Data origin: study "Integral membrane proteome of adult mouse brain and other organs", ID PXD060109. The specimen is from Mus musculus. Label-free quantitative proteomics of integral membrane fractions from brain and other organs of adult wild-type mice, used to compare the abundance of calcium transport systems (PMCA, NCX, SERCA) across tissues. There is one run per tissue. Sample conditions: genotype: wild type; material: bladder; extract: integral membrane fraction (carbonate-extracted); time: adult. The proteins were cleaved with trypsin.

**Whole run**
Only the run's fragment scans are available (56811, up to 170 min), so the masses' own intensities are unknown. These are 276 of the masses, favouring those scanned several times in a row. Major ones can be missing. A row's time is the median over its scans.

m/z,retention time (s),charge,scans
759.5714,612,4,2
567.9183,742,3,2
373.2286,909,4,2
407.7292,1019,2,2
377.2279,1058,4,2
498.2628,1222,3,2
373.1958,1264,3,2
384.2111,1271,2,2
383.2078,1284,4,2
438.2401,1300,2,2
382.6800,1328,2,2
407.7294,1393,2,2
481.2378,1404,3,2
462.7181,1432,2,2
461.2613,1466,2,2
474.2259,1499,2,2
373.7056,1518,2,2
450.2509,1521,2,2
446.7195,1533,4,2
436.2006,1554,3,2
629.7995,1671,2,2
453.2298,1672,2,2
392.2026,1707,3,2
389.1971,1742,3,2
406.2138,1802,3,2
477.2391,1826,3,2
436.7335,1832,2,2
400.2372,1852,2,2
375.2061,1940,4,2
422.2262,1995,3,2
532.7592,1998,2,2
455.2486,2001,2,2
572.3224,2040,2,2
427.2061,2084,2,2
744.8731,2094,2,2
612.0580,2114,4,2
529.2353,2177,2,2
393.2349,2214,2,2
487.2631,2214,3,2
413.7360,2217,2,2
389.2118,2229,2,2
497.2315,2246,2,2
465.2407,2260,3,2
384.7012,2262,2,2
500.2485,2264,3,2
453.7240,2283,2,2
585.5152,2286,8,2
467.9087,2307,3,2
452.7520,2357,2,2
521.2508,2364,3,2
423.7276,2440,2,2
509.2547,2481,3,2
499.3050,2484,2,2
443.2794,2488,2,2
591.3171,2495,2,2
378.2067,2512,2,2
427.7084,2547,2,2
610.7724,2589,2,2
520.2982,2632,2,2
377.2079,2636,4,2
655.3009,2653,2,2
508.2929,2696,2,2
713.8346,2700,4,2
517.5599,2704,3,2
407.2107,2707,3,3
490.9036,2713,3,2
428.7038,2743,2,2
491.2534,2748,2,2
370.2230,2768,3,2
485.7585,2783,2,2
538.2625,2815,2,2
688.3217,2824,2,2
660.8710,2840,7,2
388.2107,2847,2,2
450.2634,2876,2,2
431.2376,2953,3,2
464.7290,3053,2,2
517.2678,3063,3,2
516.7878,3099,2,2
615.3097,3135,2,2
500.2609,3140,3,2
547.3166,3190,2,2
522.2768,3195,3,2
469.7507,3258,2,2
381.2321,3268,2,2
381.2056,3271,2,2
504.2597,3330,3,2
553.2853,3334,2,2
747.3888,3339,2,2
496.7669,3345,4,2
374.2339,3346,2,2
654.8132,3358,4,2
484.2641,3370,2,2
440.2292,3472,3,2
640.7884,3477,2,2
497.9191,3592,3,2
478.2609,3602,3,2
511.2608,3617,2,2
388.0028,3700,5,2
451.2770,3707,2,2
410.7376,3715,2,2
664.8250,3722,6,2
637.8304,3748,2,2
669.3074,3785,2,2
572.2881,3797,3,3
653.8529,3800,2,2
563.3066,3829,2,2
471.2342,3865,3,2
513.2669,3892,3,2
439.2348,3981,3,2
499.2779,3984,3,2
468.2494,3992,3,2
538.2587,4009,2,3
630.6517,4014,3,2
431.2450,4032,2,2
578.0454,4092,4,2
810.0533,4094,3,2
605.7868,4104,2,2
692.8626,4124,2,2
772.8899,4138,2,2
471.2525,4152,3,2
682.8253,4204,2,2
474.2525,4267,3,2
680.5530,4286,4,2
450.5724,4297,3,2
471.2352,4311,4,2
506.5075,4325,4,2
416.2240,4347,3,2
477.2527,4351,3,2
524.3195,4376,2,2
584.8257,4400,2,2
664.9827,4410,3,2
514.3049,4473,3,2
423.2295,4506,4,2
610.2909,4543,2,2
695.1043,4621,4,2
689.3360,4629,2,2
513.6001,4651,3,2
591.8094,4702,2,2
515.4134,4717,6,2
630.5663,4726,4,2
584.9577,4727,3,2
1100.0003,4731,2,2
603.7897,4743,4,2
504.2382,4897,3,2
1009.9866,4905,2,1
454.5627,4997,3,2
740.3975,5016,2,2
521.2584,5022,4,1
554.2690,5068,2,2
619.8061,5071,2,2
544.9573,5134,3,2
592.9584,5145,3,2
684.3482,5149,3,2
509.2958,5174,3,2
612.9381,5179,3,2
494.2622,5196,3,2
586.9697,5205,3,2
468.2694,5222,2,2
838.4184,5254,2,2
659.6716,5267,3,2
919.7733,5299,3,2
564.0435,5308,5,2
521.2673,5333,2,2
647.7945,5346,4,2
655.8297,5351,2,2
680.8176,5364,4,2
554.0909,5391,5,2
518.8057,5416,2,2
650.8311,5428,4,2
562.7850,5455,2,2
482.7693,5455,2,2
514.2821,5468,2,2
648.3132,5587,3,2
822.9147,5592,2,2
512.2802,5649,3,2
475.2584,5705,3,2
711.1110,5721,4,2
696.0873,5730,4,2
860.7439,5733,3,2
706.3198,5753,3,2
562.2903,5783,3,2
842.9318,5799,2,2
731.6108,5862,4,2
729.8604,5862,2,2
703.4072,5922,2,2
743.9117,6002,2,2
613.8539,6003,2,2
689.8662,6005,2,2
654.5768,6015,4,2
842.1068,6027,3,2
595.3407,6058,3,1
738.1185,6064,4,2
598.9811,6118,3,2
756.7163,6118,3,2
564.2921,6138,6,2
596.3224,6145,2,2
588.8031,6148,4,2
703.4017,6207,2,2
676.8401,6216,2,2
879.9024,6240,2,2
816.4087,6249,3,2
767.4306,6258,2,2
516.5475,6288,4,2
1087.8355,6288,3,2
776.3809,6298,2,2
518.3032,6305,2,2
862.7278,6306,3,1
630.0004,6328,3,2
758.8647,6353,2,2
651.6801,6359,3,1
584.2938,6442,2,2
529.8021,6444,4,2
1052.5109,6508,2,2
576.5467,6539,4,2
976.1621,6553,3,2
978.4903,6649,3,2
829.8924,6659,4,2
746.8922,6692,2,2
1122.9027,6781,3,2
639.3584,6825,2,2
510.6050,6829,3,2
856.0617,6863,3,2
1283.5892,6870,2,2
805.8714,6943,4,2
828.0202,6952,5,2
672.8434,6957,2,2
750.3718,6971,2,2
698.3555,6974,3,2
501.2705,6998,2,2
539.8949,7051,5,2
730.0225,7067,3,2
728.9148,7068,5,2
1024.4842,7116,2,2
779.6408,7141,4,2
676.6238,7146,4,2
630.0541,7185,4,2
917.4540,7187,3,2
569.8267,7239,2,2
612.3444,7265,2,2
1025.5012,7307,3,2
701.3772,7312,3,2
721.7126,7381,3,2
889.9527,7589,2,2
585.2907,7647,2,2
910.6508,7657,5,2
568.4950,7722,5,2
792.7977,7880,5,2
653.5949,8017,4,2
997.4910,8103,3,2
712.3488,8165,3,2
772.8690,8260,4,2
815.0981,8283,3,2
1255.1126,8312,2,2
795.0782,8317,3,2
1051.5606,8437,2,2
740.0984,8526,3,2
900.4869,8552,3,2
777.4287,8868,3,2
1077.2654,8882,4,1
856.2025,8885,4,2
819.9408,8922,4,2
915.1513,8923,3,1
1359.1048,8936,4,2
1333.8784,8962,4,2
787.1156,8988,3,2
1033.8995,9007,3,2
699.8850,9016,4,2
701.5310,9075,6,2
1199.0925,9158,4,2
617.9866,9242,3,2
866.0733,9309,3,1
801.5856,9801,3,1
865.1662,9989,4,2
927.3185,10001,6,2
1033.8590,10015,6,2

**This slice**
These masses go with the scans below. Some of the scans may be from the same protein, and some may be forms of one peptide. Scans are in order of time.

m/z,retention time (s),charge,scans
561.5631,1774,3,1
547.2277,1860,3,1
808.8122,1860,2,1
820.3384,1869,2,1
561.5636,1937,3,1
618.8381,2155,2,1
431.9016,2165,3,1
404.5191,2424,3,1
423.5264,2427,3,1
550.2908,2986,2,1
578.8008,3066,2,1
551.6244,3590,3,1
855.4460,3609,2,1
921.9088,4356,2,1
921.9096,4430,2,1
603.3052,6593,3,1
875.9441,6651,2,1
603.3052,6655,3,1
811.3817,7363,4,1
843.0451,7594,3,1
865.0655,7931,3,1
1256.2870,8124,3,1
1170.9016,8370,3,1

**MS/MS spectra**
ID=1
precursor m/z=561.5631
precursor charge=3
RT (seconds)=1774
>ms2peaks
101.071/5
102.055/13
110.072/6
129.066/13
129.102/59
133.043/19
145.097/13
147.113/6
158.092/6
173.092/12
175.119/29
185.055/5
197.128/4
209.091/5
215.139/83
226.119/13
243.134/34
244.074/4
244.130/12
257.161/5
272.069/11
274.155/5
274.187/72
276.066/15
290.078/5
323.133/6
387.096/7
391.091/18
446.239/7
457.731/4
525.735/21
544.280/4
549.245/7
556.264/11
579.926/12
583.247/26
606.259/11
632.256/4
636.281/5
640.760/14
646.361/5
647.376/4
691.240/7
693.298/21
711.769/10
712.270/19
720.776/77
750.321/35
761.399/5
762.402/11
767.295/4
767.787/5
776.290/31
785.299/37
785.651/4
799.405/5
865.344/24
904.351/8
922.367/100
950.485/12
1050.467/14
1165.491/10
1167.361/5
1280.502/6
Annotation: y1 +R = 175.119 | y2 +V = 274.187 | y3 +D(cam) = 446.239 | y4 +C(cam) = 606.259 | y5 +S = 693.298 | y6 +G = 750.321 | y7 +D = 865.344 | y8 +G = 922.367 | y9 +K = 1050.467 | y9++ = 525.735 | y10 +D = 1165.491 | y10++ = 583.247 | y11 +D = 1280.502 | y11++ = 640.760 | y12++ +C(cam) = 720.776 | y13++ +E = 785.299 | b2 +IE = 243.134 | y1-NH3 = 158.092 | y2-NH3 = 257.161 | y8-H2O = 904.351 | y11-NH3++ = 632.256 | y12-H2O++ = 711.769 | y12-NH3++ = 712.270 | y13-H2O++ = 776.290 | a2 = 215.139 | internal DK = 244.130 | internal EC(cam)-H2O = 272.069 | internal C(cam)D = 276.066 | internal EC(cam) = 290.078 | internal C(cam)DD = 391.091 | Imm-E = 102.055 | Imm-C(cam) = 133.043
First choice: IEC(cam)DDKGDGSC(cam)D(cam)VR
ID confidence: more likely than not, 80%
Other contenders: IEC(cam)DDKGD(cam)GSC(cam)DVR (less likely, 10%)

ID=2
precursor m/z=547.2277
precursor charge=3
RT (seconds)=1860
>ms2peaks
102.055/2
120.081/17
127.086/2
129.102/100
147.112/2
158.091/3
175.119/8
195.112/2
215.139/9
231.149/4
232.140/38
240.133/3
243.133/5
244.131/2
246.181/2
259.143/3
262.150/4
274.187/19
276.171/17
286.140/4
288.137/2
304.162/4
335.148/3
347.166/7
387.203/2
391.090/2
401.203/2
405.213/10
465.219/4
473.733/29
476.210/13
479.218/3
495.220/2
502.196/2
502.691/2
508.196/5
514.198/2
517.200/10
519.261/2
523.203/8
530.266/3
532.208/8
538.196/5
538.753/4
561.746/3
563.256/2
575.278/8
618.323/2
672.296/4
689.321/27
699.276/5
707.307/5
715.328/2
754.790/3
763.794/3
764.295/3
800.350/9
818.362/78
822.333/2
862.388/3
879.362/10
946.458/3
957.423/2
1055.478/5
Annotation: y1 +R = 175.119 | y2 +V = 274.187 | y3++ +D = 195.112 | y4 +C(pam) = 563.256 | y6 +GS = 707.307 | y7 +D = 822.333 | y8 +G = 879.362 | y10++ +DK = 561.746 | y12++ +C(cam)D = 699.276 | y13++ +E = 763.794 | b2 +IE = 243.133 | y1-NH3 = 158.091 | y9-H2O++ = 495.220 | y13-H2O++ = 754.790 | a2 = 215.139 | Imm-E = 102.055 | y13++ isotope = 764.295
First choice: IEC(cam)DDKGDGSC(pam)DVR
ID confidence: about even, 40%

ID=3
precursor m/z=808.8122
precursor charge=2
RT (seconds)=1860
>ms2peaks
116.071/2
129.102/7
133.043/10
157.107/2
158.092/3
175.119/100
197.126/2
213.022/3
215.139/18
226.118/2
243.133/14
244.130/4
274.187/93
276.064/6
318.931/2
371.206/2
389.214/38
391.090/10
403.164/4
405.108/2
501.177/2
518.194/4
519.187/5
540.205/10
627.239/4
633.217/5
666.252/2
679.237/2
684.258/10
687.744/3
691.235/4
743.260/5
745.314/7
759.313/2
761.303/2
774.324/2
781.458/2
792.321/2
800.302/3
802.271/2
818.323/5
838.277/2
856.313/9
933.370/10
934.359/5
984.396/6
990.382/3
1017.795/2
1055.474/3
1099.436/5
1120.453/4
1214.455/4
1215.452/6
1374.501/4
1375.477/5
Annotation: y1 +R = 175.119 | y2 +V = 274.187 | y3 +D = 389.214 | y4 +C(triox) = 540.205 | y5 +S = 627.239 | y6 +G = 684.258 | y8 +GD = 856.313 | y9 +K = 984.396 | y10 +D = 1099.436 | y11 +D = 1214.455 | y12 +C(cam) = 1374.501 | y12++ = 687.744 | b2 +IE = 243.133 | b3 +C(cam) = 403.164 | b4 +D = 518.194 | b5 +D = 633.217 | b6 +K = 761.303 | b7 +G = 818.323 | b8 +D = 933.370 | b9 +G = 990.382 | y1-H2O = 157.107 | y1-NH3 = 158.092 | y3-H2O = 371.206 | y6-H2O = 666.252 | y12-NH3++ = 679.237 | y13-H2O++ = 743.260 | a2 = 215.139 | parent-NH3++ = 800.302 | internal DK = 244.130 | internal C(cam)D = 276.064 | internal C(cam)DD = 391.090 | internal EC(cam)D = 405.108 | internal C(cam)DDK = 519.187 | Imm-C(cam) = 133.043 | y11 isotope = 1215.452
First choice: IEC(cam)DDKGDGSC(triox)DVR
ID confidence: highly likely, 90%

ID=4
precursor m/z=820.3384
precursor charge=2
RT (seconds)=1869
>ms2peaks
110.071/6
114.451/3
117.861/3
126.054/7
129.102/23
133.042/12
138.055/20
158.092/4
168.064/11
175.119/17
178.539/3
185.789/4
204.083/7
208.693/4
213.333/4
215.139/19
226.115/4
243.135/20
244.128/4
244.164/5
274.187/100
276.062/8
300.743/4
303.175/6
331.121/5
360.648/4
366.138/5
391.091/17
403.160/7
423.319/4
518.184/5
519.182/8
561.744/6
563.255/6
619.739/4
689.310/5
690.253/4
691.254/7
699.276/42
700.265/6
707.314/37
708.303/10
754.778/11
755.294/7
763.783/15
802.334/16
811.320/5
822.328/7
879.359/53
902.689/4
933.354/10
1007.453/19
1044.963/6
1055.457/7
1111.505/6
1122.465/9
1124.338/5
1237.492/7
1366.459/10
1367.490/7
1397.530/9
Annotation: no assignments
First choice: not identified

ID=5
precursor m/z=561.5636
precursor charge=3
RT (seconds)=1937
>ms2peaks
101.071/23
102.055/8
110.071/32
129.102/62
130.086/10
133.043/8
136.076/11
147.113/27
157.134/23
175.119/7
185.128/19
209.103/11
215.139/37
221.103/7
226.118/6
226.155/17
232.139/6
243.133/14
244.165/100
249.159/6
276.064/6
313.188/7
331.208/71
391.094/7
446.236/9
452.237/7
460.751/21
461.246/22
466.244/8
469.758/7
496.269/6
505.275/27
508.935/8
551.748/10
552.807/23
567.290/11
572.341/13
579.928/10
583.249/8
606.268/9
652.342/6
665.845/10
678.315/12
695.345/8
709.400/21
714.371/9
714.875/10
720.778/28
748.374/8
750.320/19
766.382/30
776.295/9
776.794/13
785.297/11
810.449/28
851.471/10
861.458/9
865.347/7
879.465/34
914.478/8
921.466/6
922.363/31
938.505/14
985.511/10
Annotation: no assignments
First choice: none found

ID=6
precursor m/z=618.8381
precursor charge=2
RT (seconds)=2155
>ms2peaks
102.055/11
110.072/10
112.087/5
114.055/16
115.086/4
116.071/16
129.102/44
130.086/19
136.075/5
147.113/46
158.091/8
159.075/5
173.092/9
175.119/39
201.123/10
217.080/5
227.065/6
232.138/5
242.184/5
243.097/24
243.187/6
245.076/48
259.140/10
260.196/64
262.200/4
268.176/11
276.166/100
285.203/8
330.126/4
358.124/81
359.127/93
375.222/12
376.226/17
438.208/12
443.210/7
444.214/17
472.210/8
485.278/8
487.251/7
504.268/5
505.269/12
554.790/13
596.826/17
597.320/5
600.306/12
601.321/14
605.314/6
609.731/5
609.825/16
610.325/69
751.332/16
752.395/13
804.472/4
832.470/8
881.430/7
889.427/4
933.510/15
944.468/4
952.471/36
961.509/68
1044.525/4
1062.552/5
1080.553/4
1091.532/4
Annotation: y1 +R = 175.119 | y2 +T = 276.166 | y4 +VE = 504.268 | y5 +T = 605.314 | y6 +F = 752.395 | y7 +E = 881.430 | y8 +A = 952.471 | y9++ +R = 554.790 | b2 +KR = 285.203 | b4 +AE = 485.278 | b7 +FTV = 832.470 | b8 +E = 961.509 | b9 +T = 1062.552 | y1-NH3 = 158.091 | y2-NH3 = 259.140 | y4-NH3 = 487.251 | y9-NH3 = 1091.532 | b2-NH3 = 268.176 | b8-NH3 = 944.468 | a7 = 804.472 | a8 = 933.510 | parent-H2O++ = 609.825 | parent-NH3++ = 610.325 | Imm-E = 102.055 | Imm-R-NH3 = 112.087
First choice: KRAEFTVETR
ID confidence: almost certain, 99%

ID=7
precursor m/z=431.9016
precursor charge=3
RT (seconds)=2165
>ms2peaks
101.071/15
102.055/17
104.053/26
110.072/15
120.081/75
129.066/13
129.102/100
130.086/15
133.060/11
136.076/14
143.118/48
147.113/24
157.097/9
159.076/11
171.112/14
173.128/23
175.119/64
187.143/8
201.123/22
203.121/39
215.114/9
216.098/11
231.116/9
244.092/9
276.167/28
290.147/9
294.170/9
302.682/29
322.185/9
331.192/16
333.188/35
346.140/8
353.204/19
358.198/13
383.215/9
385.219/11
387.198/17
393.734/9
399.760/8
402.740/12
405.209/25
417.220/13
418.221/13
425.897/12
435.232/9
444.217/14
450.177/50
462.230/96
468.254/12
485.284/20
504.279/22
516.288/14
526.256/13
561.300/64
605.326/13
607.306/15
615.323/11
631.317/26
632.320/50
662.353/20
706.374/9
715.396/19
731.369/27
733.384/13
Relative to scan 6, the neutral mass is about 57.02 Da heavier. The peaks in common include that scan's b4, y1 and y2. Moved by the same mass: scan 6's y4 to 561.300.
Annotation: y1 +R = 175.119 | y2 +T = 276.167 | y3 +E(cam) = 462.230 | y4 +V = 561.300 | y5 +T = 662.353 | y6++ +F = 405.209 | b4 = 485.284 | y3-H2O = 444.217 | b4-NH3 = 468.254 | b5-NH3 = 615.323 | b6-H2O = 715.396 | b6-H2O++ = 358.198 | parent-H2O+++ = 425.897 | Imm-E = 102.055 | Imm-F = 120.081
First choice: KRAEFTVE(cam)TR
ID confidence: more likely than not, 70%

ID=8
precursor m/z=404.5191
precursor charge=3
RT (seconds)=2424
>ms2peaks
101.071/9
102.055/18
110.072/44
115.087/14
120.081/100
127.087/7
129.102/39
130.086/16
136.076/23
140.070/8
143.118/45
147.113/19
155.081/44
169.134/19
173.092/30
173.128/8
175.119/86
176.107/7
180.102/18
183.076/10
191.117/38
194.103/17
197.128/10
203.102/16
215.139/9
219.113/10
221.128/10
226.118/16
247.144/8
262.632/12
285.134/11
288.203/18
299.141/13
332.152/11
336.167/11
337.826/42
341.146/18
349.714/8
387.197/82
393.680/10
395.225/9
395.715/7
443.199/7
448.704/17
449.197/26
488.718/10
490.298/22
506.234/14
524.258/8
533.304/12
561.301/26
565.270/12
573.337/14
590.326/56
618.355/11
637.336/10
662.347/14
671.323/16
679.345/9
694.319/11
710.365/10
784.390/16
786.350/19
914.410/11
Annotation: y1 +R = 175.119 | y3 +PD = 387.197 | y3++ = 194.103 | y4 +H = 524.258 | y4++ = 262.632 | y5 +F = 671.323 | y5++ = 336.167 | y6 +D = 786.350 | y6++ = 393.680 | y7 +Q = 914.410 | y8++ +P = 506.234 | y8+++ = 337.826 | y7-H2O++ = 448.704 | y7-NH3++ = 449.197 | b2-H2O = 183.076 | a1 = 102.055 | a2 = 173.092 | internal PQ = 226.118 | internal FH = 285.134 | internal PQD = 341.146 | Imm-Q = 101.071 | Imm-H = 110.072 | Imm-F = 120.081
First choice: EAPQDFHPDR
ID confidence: almost certain, 99%

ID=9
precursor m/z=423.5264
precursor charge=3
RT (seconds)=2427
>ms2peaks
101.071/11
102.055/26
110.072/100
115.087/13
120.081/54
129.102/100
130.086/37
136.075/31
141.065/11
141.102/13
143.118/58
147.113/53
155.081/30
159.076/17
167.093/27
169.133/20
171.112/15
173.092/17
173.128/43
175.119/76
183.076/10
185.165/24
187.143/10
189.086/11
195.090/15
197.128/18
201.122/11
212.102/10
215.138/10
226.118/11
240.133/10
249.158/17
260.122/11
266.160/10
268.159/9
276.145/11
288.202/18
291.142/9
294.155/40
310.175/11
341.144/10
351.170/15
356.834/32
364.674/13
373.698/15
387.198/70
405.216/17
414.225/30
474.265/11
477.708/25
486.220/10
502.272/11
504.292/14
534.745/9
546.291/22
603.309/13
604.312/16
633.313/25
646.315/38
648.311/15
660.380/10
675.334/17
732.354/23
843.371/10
Relative to scan 8, this peptide measures about 57.02 Da heavier. The peaks in common include scan 8's y1 and y3. Shifted by that mass, divided by the ion's charge: scan 8's y4++ to 291.142, y5++ to 364.674, y6 to 843.371, y8++ to 534.745, y8+++ to 356.834.
Annotation: y1 +R = 175.119 | y3 +PD = 387.198 | y4++ +H(cam) = 291.142 | y5++ +F = 364.674 | y6 +D = 843.371 | y7++ +Q = 486.220 | y8++ +P = 534.745 | y8+++ = 356.834 | y7-NH3++ = 477.708 | b2-H2O = 183.076 | a1 = 102.055 | a2 = 173.092 | internal PQD = 341.144 | Imm-Q = 101.071 | Imm-H = 110.072 | Imm-F = 120.081
First choice: EAPQDFH(cam)PDR
ID confidence: highly likely, 90%

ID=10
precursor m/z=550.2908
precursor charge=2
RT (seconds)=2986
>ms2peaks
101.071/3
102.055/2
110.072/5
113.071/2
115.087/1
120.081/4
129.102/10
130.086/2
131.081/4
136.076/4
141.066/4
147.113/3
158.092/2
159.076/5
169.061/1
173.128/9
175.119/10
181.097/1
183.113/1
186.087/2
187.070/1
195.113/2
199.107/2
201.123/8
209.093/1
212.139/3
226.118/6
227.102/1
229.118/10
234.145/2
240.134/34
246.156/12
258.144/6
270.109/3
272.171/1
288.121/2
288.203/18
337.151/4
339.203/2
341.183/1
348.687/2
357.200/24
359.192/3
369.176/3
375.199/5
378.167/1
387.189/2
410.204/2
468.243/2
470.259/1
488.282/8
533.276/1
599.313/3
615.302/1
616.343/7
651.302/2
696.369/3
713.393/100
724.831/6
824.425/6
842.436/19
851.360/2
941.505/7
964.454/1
Annotation: y1 +R = 175.119 | y2 +A = 246.156 | y3 +E = 375.199 | y4 +L = 488.282 | y5 +Q = 616.343 | y6 +P = 713.393 | y6++ = 357.200 | y7 +E = 842.436 | y8 +V = 941.505 | b2 +GT = 159.076 | b3 +V = 258.144 | b4 +E = 387.189 | y1-NH3 = 158.092 | y5-NH3 = 599.313 | y6-NH3 = 696.369 | y6-NH3++ = 348.687 | y7-H2O = 824.425 | b2-H2O = 141.066 | b3-H2O = 240.134 | b4-H2O = 369.176 | a2 = 131.081 | a4 = 359.192 | internal TV-CO = 173.128 | internal TV-H2O = 183.113 | internal EP-CO = 199.107 | internal TV = 201.123 | internal EP-H2O = 209.093 | internal PQ = 226.118 | internal EP = 227.102 | internal VE = 229.118 | internal PQL = 339.203 | internal EPQL = 468.243 | Imm-Q = 101.071 | Imm-E = 102.055
First choice: GTVEPQLEAR
ID confidence: almost certain, 99%

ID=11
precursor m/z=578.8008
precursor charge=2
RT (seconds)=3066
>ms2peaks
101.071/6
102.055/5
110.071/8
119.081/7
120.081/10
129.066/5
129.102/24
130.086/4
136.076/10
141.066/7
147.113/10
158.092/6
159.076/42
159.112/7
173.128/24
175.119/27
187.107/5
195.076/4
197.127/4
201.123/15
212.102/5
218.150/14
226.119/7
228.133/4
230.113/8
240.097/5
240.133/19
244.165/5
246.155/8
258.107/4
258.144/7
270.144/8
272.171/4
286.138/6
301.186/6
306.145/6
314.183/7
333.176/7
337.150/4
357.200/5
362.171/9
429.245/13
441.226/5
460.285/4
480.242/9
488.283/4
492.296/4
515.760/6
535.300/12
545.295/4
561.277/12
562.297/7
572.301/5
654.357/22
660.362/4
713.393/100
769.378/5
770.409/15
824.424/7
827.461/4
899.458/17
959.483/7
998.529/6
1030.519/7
Relative to scan 10, this peptide measures about 57.02 Da heavier. Shared peaks include that scan's b2, b3, y1, y2, y4, y6 and y6++. Moved by the same mass: scan 10's y7 to 899.458, y8 to 998.529.
Annotation: y1 +R = 175.119 | y2 +A = 246.155 | y4 +LE = 488.283 | y6 +PQ = 713.393 | y6++ = 357.200 | y7 +E(cam) = 899.458 | y8 +V = 998.529 | b2 +GT = 159.076 | b3 +V = 258.144 | y1-NH3 = 158.092 | y7-H2O++ = 441.226 | b2-H2O = 141.066 | b3-H2O = 240.133 | Imm-Q = 101.071 | Imm-E = 102.055
First choice: GTVE(cam)PQLEAR
ID confidence: highly likely, 90%

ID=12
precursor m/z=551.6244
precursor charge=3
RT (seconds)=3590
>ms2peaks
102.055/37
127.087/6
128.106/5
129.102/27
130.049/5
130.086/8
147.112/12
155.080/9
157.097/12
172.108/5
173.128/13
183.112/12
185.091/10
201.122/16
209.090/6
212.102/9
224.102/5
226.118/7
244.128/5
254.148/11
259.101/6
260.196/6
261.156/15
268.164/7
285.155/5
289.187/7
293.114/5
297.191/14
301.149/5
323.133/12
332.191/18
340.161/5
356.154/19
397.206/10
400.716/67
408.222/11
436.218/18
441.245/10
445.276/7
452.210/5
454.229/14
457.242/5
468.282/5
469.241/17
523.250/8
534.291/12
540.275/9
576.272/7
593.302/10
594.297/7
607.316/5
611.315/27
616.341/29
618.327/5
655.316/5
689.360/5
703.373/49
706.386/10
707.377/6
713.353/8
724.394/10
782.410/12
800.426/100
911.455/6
Annotation: y1 +K = 147.112 | y2 +N = 261.156 | y3 +A = 332.191 | y4 +I = 445.276 | y6 +GN = 616.341 | y7 +S = 703.373 | y8 +P = 800.426 | y8++ = 400.716 | b2 +VT = 201.122 | b5 +AQG = 457.242 | b7 +PG = 611.315 | b8 +L = 724.394 | y1-H2O = 129.102 | y1-NH3 = 130.086 | y2-NH3 = 244.128 | y8-H2O = 782.410 | y9-H2O = 911.455 | y13-H2O++ = 618.327 | b2-H2O = 183.112 | b3-H2O = 254.148 | b7-H2O = 593.302 | b8-H2O = 706.386 | b8-NH3 = 707.377 | a2 = 173.128 | internal GP-CO = 127.087 | internal GP = 155.080 | internal PS-CO = 157.097 | internal PS = 185.091 | internal GPG = 212.102 | internal SGN = 259.101 | internal PGL = 268.164 | internal GNI = 285.155 | internal TAQ = 301.149 | internal QGPG = 340.161 | internal PSGN = 356.154 | internal PGLE = 397.206 | internal PSGNI = 469.241 | internal PSGNIA = 540.275 | Imm-E = 102.055
First choice: VTAQGPGLEPSGNIANK
ID confidence: almost certain, 99%

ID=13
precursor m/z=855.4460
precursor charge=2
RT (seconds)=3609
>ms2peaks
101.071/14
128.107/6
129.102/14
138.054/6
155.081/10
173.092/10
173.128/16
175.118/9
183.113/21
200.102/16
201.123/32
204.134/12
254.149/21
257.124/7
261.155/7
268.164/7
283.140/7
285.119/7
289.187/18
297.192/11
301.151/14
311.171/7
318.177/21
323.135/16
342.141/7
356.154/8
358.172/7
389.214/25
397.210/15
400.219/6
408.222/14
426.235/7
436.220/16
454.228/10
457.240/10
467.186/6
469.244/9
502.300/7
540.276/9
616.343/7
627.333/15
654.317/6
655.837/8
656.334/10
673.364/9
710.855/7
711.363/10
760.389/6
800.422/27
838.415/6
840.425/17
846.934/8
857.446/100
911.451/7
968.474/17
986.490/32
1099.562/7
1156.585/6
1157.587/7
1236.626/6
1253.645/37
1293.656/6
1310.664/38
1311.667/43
Annotation: no assignments
First choice: unassigned

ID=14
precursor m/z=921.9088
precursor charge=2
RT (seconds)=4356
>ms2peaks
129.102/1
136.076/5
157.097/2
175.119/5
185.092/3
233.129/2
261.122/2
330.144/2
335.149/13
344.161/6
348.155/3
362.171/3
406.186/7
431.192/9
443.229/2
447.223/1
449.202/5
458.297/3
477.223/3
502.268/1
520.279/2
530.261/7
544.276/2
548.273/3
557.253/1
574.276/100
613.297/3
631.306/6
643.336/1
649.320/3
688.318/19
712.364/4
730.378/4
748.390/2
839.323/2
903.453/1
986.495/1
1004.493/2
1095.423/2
Annotation: y1 +R = 175.119 | y2 +C(cam) = 335.149 | y3 +A = 406.186 | y4 +A = 477.223 | y5 +P = 574.276 | y6 +N = 688.318 | y10 = 1095.423 | b2 +SP = 185.092 | b3 +Y = 348.155 | b4 +T = 449.202 | b5 +V = 548.273 | b6 +T = 649.320 | b7 +V = 748.390 | y5-NH3 = 557.253 | b3-H2O = 330.144 | b4-H2O = 431.192 | b5-H2O = 530.261 | b6-H2O = 631.306 | b7-H2O = 730.378 | b10-H2O = 986.495 | a2 = 157.097 | a5 = 520.279 | internal PY-CO = 233.129 | internal PY = 261.122 | internal PYT-H2O = 344.161 | internal PYT = 362.171 | Imm-Y = 136.076
First choice: SPYTVTVGQAC(triox)NPAAC(cam)R
ID confidence: highly likely, 90%

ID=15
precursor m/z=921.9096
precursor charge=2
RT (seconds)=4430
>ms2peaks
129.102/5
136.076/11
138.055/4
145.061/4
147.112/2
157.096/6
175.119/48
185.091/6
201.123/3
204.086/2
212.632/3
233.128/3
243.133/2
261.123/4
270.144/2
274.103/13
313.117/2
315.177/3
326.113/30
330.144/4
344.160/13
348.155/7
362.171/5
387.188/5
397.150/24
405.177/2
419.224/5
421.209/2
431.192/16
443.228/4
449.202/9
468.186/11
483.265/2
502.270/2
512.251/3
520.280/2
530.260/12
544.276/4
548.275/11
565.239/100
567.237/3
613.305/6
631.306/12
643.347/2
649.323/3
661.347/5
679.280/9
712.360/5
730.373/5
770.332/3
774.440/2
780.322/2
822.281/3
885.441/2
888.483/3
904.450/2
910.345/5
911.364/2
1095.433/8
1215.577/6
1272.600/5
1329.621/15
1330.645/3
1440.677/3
The same precursor as scan 14. A modification may sit on another residue here, which would move the fragments between the two sites. Recurring here: that scan's b2, b3, b4, b5, b6, y1 and y10.
Annotation: y1 +R = 175.119 | y2 +C(triox) = 326.113 | y3 +A = 397.150 | y4 +A = 468.186 | y5 +P = 565.239 | y6 +N = 679.280 | y8 +AC(cam) = 910.345 | y10 +GQ = 1095.433 | b2 +SP = 185.091 | b3 +Y = 348.155 | b4 +T = 449.202 | b5 +V = 548.275 | b6 +T = 649.323 | y7-NH3 = 822.281 | b3-H2O = 330.144 | b4-H2O = 431.192 | b5-H2O = 530.260 | b6-H2O = 631.306 | b7-H2O = 730.373 | a2 = 157.096 | a4 = 421.209 | a5 = 520.280 | internal TV = 201.123 | internal PY-CO = 233.128 | internal PY = 261.123 | internal PYT-H2O = 344.160 | internal PYT = 362.171 | Imm-Y = 136.076
First choice: SPYTVTVGQAC(cam)NPAAC(triox)R
ID confidence: highly likely, 90%

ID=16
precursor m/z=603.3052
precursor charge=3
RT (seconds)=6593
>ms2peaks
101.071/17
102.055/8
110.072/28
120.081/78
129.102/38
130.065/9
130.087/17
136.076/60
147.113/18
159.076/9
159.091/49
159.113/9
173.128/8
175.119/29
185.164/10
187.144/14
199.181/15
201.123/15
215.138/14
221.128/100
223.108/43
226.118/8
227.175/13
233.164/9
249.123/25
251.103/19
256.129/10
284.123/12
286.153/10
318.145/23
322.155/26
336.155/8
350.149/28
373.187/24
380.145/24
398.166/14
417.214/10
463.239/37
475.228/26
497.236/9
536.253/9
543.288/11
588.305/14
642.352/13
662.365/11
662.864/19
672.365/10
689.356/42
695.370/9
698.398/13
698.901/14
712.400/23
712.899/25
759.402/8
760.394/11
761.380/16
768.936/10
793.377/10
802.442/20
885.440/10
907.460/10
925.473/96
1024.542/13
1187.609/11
Annotation: y1 +K = 147.113 | y5 = 543.288 | y6 +V = 642.352 | y8 +PE(cam) = 925.473 | y8++ = 463.239 | y9 +V = 1024.542 | y10 +Y = 1187.609 | b2 +TF = 249.123 | b3 +S = 336.155 | y1-H2O = 129.102 | y1-NH3 = 130.087 | y8-H2O = 907.460 | b3-H2O = 318.145 | b4-H2O = 417.214 | a2 = 221.128 | internal TG = 159.076 | internal VT-CO = 173.128 | internal VT = 201.123 | internal PE(cam)-CO = 256.129 | internal PE(cam) = 284.123 | internal VW = 286.153 | internal WY-CO = 322.155 | internal WY = 350.149 | internal SVW = 373.187 | internal SVWY = 536.253 | Imm-H = 110.072 | Imm-F = 120.081 | Imm-Y = 136.076 | Imm-W = 159.091
First choice: TFSVWYVPE(cam)VTGTHK
ID confidence: more likely than not, 75%

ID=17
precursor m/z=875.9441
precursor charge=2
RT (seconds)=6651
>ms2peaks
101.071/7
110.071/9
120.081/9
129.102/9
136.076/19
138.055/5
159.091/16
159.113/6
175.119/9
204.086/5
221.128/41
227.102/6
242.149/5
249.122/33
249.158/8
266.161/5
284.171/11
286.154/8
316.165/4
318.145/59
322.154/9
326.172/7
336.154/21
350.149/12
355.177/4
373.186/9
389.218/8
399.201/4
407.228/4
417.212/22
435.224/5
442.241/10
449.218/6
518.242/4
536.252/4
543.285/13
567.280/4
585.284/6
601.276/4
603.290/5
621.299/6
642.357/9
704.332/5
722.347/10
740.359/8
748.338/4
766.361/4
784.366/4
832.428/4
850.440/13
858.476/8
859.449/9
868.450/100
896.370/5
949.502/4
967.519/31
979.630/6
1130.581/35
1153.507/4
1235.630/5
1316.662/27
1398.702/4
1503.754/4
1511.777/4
Annotation: y2 +HK = 284.171 | y4 +GT = 442.241 | y5 +T = 543.285 | y6 +V = 642.357 | y8 +PE = 868.450 | y9 +V = 967.519 | y10 +Y = 1130.581 | y11 +W = 1316.662 | b2 +TF = 249.122 | b3 +S = 336.154 | b4 +V = 435.224 | b5 +W = 621.299 | b6 +Y = 784.366 | y1-H2O = 129.102 | y2-H2O = 266.161 | y8-H2O = 850.440 | y9-H2O = 949.502 | y12-NH3 = 1398.702 | b3-H2O = 318.145 | b4-H2O = 417.212 | b5-H2O = 603.290 | b6-H2O = 766.361 | a2 = 221.128 | a4 = 407.228 | internal PE = 227.102 | internal VW = 286.154 | internal WY-CO = 322.154 | internal VPE = 326.172 | internal WY = 350.149 | internal SVW-H2O = 355.177 | internal SVW = 373.186 | internal VWY = 449.218 | internal SVWY = 536.252 | internal PEVTGT = 585.284 | Imm-H = 110.071 | Imm-F = 120.081 | Imm-Y = 136.076 | Imm-W = 159.091
First choice: TFSVWYVPEVTGTHK
ID confidence: almost certain, 99%

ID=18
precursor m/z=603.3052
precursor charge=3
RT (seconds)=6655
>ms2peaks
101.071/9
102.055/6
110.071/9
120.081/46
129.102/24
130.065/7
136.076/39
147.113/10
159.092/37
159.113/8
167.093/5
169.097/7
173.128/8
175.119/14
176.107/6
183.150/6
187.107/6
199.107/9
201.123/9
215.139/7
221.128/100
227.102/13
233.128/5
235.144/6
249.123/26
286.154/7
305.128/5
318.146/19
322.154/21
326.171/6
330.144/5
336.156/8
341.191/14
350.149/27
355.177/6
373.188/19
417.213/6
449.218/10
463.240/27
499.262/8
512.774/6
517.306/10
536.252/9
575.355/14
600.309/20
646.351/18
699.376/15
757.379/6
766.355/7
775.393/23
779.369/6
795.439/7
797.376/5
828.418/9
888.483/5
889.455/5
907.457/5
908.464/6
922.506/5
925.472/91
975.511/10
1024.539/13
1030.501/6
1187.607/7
Relative to scan 17, the neutral mass is about 57.02 Da heavier. Recurring here: that scan's b2 and b3. Moved by the same mass: scan 17's y2 to 341.191, y4 to 499.262, y5 to 600.309, y6 to 699.376, y8 to 925.472.
Annotation: y1 +K = 147.113 | y2 +H(cam) = 341.191 | y4 +GT = 499.262 | y5 +T = 600.309 | y6 +V = 699.376 | y7 +E = 828.418 | y8 +P = 925.472 | y8++ = 463.240 | y9 +V = 1024.539 | y9++ = 512.774 | y10 +Y = 1187.607 | b2 +TF = 249.123 | b3 +S = 336.156 | y1-H2O = 129.102 | y8-H2O = 907.457 | b3-H2O = 318.146 | b4-H2O = 417.213 | b6-H2O = 766.355 | a2 = 221.128 | internal SV-CO = 159.113 | internal SV-H2O = 169.097 | internal VT-CO = 173.128 | internal SV = 187.107 | internal PE-CO = 199.107 | internal VT = 201.123 | internal PE = 227.102 | internal VW = 286.154 | internal WY-CO = 322.154 | internal VPE = 326.171 | internal WY = 350.149 | internal SVW-H2O = 355.177 | internal SVW = 373.188 | internal VWY = 449.218 | internal SVWY = 536.252 | Imm-E = 102.055 | Imm-H = 110.071 | Imm-F = 120.081 | Imm-Y = 136.076 | Imm-W = 159.092
First choice: TFSVWYVPEVTGTH(cam)K
ID confidence: more likely than not, 75%

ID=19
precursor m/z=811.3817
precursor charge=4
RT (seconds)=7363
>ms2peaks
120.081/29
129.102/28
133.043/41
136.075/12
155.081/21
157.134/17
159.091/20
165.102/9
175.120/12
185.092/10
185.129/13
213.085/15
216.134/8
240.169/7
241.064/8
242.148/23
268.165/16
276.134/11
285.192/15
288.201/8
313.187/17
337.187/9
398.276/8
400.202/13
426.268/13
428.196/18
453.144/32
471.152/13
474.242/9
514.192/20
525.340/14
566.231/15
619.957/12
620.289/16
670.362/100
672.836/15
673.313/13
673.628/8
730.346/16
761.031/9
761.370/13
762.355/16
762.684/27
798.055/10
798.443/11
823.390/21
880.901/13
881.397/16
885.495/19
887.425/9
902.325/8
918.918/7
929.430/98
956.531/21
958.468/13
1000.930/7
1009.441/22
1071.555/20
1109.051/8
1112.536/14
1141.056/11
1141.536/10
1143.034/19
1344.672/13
Annotation: y1 +R = 175.120 | y4 +NNA = 474.242 | y6 +PV = 670.362 | y7 +K = 798.443 | y8 +S = 885.495 | y9 +A = 956.531 | y10 +D = 1071.555 | y12 +SW = 1344.672 | y12++ = 672.836 | y13++ +D = 730.346 | y14++ +W = 823.390 | y15++ +D = 880.901 | y16++ +P = 929.430 | y16+++ = 619.957 | y17++ +C(cam) = 1009.441 | y20++ +PGL = 1143.034 | y20+++ = 762.355 | b2 +AL = 185.129 | b3 +G = 242.148 | b4 +A = 313.187 | b5 +L = 426.268 | b6 +V = 525.340 | b9 +DSC(cam) = 887.425 | b10 +A = 958.468 | b12 +PG = 1112.536 | y17-NH3++ = 1000.930 | a2 = 157.134 | a4 = 285.192 | a5 = 398.276 | internal PG = 155.081 | internal PD-CO = 185.092 | internal PD = 213.085 | internal SK = 216.134 | internal PGL = 268.165 | internal PGLC(cam) = 428.196 | internal PDWD = 514.192 | Imm-C(cam) = 133.043 | Imm-W = 159.091 | y16+++ isotope = 620.289 | y20+++ isotope = 762.684 | y15++ isotope = 881.397
First choice: ALGALVDSC(cam)APGLC(cam)PDWDSWDASKPVNNAR
ID confidence: almost certain, 99%

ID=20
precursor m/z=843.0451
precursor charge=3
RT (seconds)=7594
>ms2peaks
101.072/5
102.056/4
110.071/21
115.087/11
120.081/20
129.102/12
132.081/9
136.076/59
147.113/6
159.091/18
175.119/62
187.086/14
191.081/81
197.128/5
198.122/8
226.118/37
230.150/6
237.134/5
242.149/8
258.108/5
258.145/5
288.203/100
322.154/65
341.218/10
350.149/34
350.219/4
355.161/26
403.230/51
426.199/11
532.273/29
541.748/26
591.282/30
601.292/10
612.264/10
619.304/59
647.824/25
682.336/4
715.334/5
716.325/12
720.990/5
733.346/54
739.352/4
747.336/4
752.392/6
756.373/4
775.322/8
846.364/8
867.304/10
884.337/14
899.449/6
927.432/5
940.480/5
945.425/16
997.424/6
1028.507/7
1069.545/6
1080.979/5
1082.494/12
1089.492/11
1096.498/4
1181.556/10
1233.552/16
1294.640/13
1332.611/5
Annotation: y1 +R = 175.119 | y2 +I = 288.203 | y3 +D = 403.230 | y4 +E = 532.273 | y5 +S = 619.304 | y6 +N = 733.346 | y7 +C(triox) = 884.337 | y8 +L = 997.424 | y9 +V = 1096.498 | y10 +H = 1233.552 | y11 +V = 1332.611 | y19++ = 1089.492 | b2 +YW = 350.149 | b12++ = 716.325 | y5-H2O = 601.292 | y6-H2O = 715.334 | y19-NH3++ = 1080.979 | a2 = 322.154 | internal PQ-CO = 198.122 | internal PQ = 226.118 | internal VH = 237.134 | internal QE = 258.108 | internal HVL = 350.219 | internal PQE = 355.161 | internal PQEA = 426.199 | internal PQEAGE = 612.264 | Imm-Q = 101.072 | Imm-E = 102.056 | Imm-H = 110.071 | Imm-Y = 136.076 | Imm-W = 159.091
First choice: YWPQEAGEYAVHVLC(triox)NSEDIR
ID confidence: highly likely, 90%

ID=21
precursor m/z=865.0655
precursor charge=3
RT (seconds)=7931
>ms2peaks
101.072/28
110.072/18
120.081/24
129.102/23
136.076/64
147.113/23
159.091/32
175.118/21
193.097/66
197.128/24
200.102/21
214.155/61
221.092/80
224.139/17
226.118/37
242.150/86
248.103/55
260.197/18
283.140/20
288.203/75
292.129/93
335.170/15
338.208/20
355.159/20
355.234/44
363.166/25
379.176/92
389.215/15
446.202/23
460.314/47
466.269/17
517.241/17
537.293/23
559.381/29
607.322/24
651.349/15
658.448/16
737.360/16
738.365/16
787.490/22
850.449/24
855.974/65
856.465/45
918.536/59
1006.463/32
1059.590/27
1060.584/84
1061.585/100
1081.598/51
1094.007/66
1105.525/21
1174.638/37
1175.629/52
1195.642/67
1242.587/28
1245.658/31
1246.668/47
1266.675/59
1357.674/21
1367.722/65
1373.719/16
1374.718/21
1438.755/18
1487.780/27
Annotation: y1 +R = 175.118 | y2 +I = 288.203 | y8 = 1006.463 | y9 +V = 1105.525 | y10 +H = 1242.587 | y19++ = 1094.007 | b1 +(cam)-Y = 221.092 | a1 = 193.097 | a2 = 379.176 | internal PQE = 355.159 | Imm-Q = 101.072 | Imm-H = 110.072 | Imm-Y = 136.076 | Imm-W = 159.091
First choice: (cam)-YWPQEAGEYAVHVLC(cam)NSEDIR
ID confidence: about even, 40%

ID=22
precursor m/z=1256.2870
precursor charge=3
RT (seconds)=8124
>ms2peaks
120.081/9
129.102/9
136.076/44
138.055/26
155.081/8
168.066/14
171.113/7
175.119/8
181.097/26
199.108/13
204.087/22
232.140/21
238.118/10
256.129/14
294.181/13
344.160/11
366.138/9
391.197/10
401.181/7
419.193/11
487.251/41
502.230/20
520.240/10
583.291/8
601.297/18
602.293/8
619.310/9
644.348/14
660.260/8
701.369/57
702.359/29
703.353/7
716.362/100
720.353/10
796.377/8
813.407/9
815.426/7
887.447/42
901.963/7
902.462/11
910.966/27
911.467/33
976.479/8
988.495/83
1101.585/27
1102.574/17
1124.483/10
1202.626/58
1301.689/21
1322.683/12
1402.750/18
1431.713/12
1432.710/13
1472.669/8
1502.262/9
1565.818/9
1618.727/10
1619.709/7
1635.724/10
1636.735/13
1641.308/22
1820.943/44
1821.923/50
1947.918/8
Annotation: y1 +R = 175.119 | y2 +G = 232.140 | y6 = 644.348 | y7 +G = 701.369 | y8 +W = 887.447 | y9 +T = 988.495 | y10 +I = 1101.585 | y11 +T = 1202.626 | y12 +V = 1301.689 | y13 +T = 1402.750 | y14 +Y = 1565.818 | y17 +PGT = 1820.943 | y17++ = 910.966 | b8 = 813.407 | b9 +Y = 976.479 | b13 = 1472.669 | b14 +Y = 1635.724 | y17-H2O++ = 901.963 | y17-NH3++ = 902.462 | b8-NH3 = 796.377 | b14-NH3 = 1618.727 | b26-H2O++ = 1431.713 | internal PG = 155.081 | internal LG = 171.113 | internal PT-H2O = 181.097 | internal PT = 199.108 | internal PGT-H2O = 238.118 | internal PGT = 256.129 | internal PGTY = 419.193 | internal PGTYT = 520.240 | internal PGTYTV = 619.310 | Imm-F = 120.081 | Imm-Y = 136.076 | y17++ isotope = 911.467 | b14 isotope = 1636.735
First choice: QKDLGDGVYGFEYYPTIPGTYTVTITWGGQNIGR
ID confidence: highly likely, 90%

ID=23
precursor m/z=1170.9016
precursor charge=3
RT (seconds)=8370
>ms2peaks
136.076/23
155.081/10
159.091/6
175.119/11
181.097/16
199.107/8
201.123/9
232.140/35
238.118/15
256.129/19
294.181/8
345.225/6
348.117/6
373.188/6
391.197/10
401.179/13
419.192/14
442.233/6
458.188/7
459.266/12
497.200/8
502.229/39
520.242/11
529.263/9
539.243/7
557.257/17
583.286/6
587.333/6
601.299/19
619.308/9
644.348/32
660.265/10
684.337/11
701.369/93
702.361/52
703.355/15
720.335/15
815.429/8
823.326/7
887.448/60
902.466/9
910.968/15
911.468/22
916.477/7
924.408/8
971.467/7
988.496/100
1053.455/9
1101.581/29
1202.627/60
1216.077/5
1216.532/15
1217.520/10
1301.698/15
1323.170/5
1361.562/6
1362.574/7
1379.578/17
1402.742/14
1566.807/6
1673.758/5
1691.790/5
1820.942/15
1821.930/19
Compared with scan 22, this peptide measures about 256.16 Da lighter. The peaks in common include scan 22's y8, y9, y10, y11, y12, y13, y17 and y17++. Moved by the same mass: that scan's b8 to 557.257 (b6 here), b14 to 1379.578 (b12 here).
Annotation: y1 +R = 175.119 | y2 +G = 232.140 | y3 +I = 345.225 | y4 +N = 459.266 | y6 +GQ = 644.348 | y7 +G = 701.369 | y8 +W = 887.448 | y9 +T = 988.496 | y10 +I = 1101.581 | y11 +T = 1202.627 | y12 +V = 1301.698 | y13 +T = 1402.742 | y17 = 1820.942 | y17++ = 910.968 | b5 = 458.188 | b6 +V = 557.257 | b9 +YGF = 924.408 | b10 +E = 1053.455 | b12 +YY = 1379.578 | y7-NH3 = 684.337 | y9-NH3 = 971.467 | b6-H2O = 539.243 | b12-H2O = 1361.562 | a2 = 201.123 | a6 = 529.263 | internal PG = 155.081 | internal PT-H2O = 181.097 | internal PT = 199.107 | internal PGT-H2O = 238.118 | internal PGT = 256.129 | internal PGTY = 419.192 | internal YGFE = 497.200 | internal PGTYT = 520.242 | internal PGTYTV = 619.308 | Imm-Y = 136.076 | Imm-W = 159.091 | y17++ isotope = 911.468 | b12-H2O isotope = 1362.574 | y17 isotope = 1821.930
First choice: DLGDGVYGFEYYPTIPGTYTVTITWGGQNIGR
ID confidence: almost certain, 99%

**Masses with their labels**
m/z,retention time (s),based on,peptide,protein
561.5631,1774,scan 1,IEC(cam)DDKGDGSC(cam)D(cam)VR (site uncertain),Flna (or a close relative)
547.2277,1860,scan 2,IEC(cam)DDKGDGSC(pam)DVR (only a guess),"Flna (or a close relative), if the peptide is right"
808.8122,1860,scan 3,IEC(cam)DDKGDGSC(triox)DVR,Flna (or a close relative)
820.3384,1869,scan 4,unknown,-
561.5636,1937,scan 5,unknown,-
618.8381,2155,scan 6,KRAEFTVETR,Flna
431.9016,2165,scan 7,KRAEFTVE(cam)TR (uncertain),"Flna, if the peptide is right"
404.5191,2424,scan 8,EAPQDFHPDR,Flna
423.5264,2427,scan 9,EAPQDFH(cam)PDR,Flna
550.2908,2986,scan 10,GTVEPQLEAR,Flna
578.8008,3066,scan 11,GTVE(cam)PQLEAR,Flna
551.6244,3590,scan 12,VTAQGPGLEPSGNIANK,Flna
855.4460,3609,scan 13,unknown,-
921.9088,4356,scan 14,SPYTVTVGQAC(triox)NPAAC(cam)R,Flna
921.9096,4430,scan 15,SPYTVTVGQAC(cam)NPAAC(triox)R,Flna
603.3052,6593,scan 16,TFSVWYVPE(cam)VTGTHK (uncertain),"Flna, if the peptide is right"
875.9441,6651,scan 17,TFSVWYVPEVTGTHK,Flna
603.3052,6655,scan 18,TFSVWYVPEVTGTH(cam)K (uncertain),"Flna, if the peptide is right"
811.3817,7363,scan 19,ALGALVDSC(cam)APGLC(cam)PDWDSWDASKPVNNAR,Flna
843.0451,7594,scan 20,YWPQEAGEYAVHVLC(triox)NSEDIR,Flna
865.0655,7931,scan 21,(cam)-YWPQEAGEYAVHVLC(cam)NSEDIR (only a guess),"Flna, if the peptide is right"
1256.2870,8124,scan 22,QKDLGDGVYGFEYYPTIPGTYTVTITWGGQNIGR,Flna
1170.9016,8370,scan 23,DLGDGVYGFEYYPTIPGTYTVTITWGGQNIGR,Flna

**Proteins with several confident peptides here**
- Scans 1, 3, 6, 8, 9, 10, 11, 12, 14, 15, 17, 19, 20, 22 and 23: 11 peptides of Filamin-A (Flna, Q8BTM8). These scans cover residues 197-226, 300-309, 341-355, 384-400, 428-437, 468-484, 530-563, 621-655 and 665-674 of its 2647 residues. 1 of the peptides could also come from a close relative. Scans 2, 7, 16, 18 and 21 may belong here too.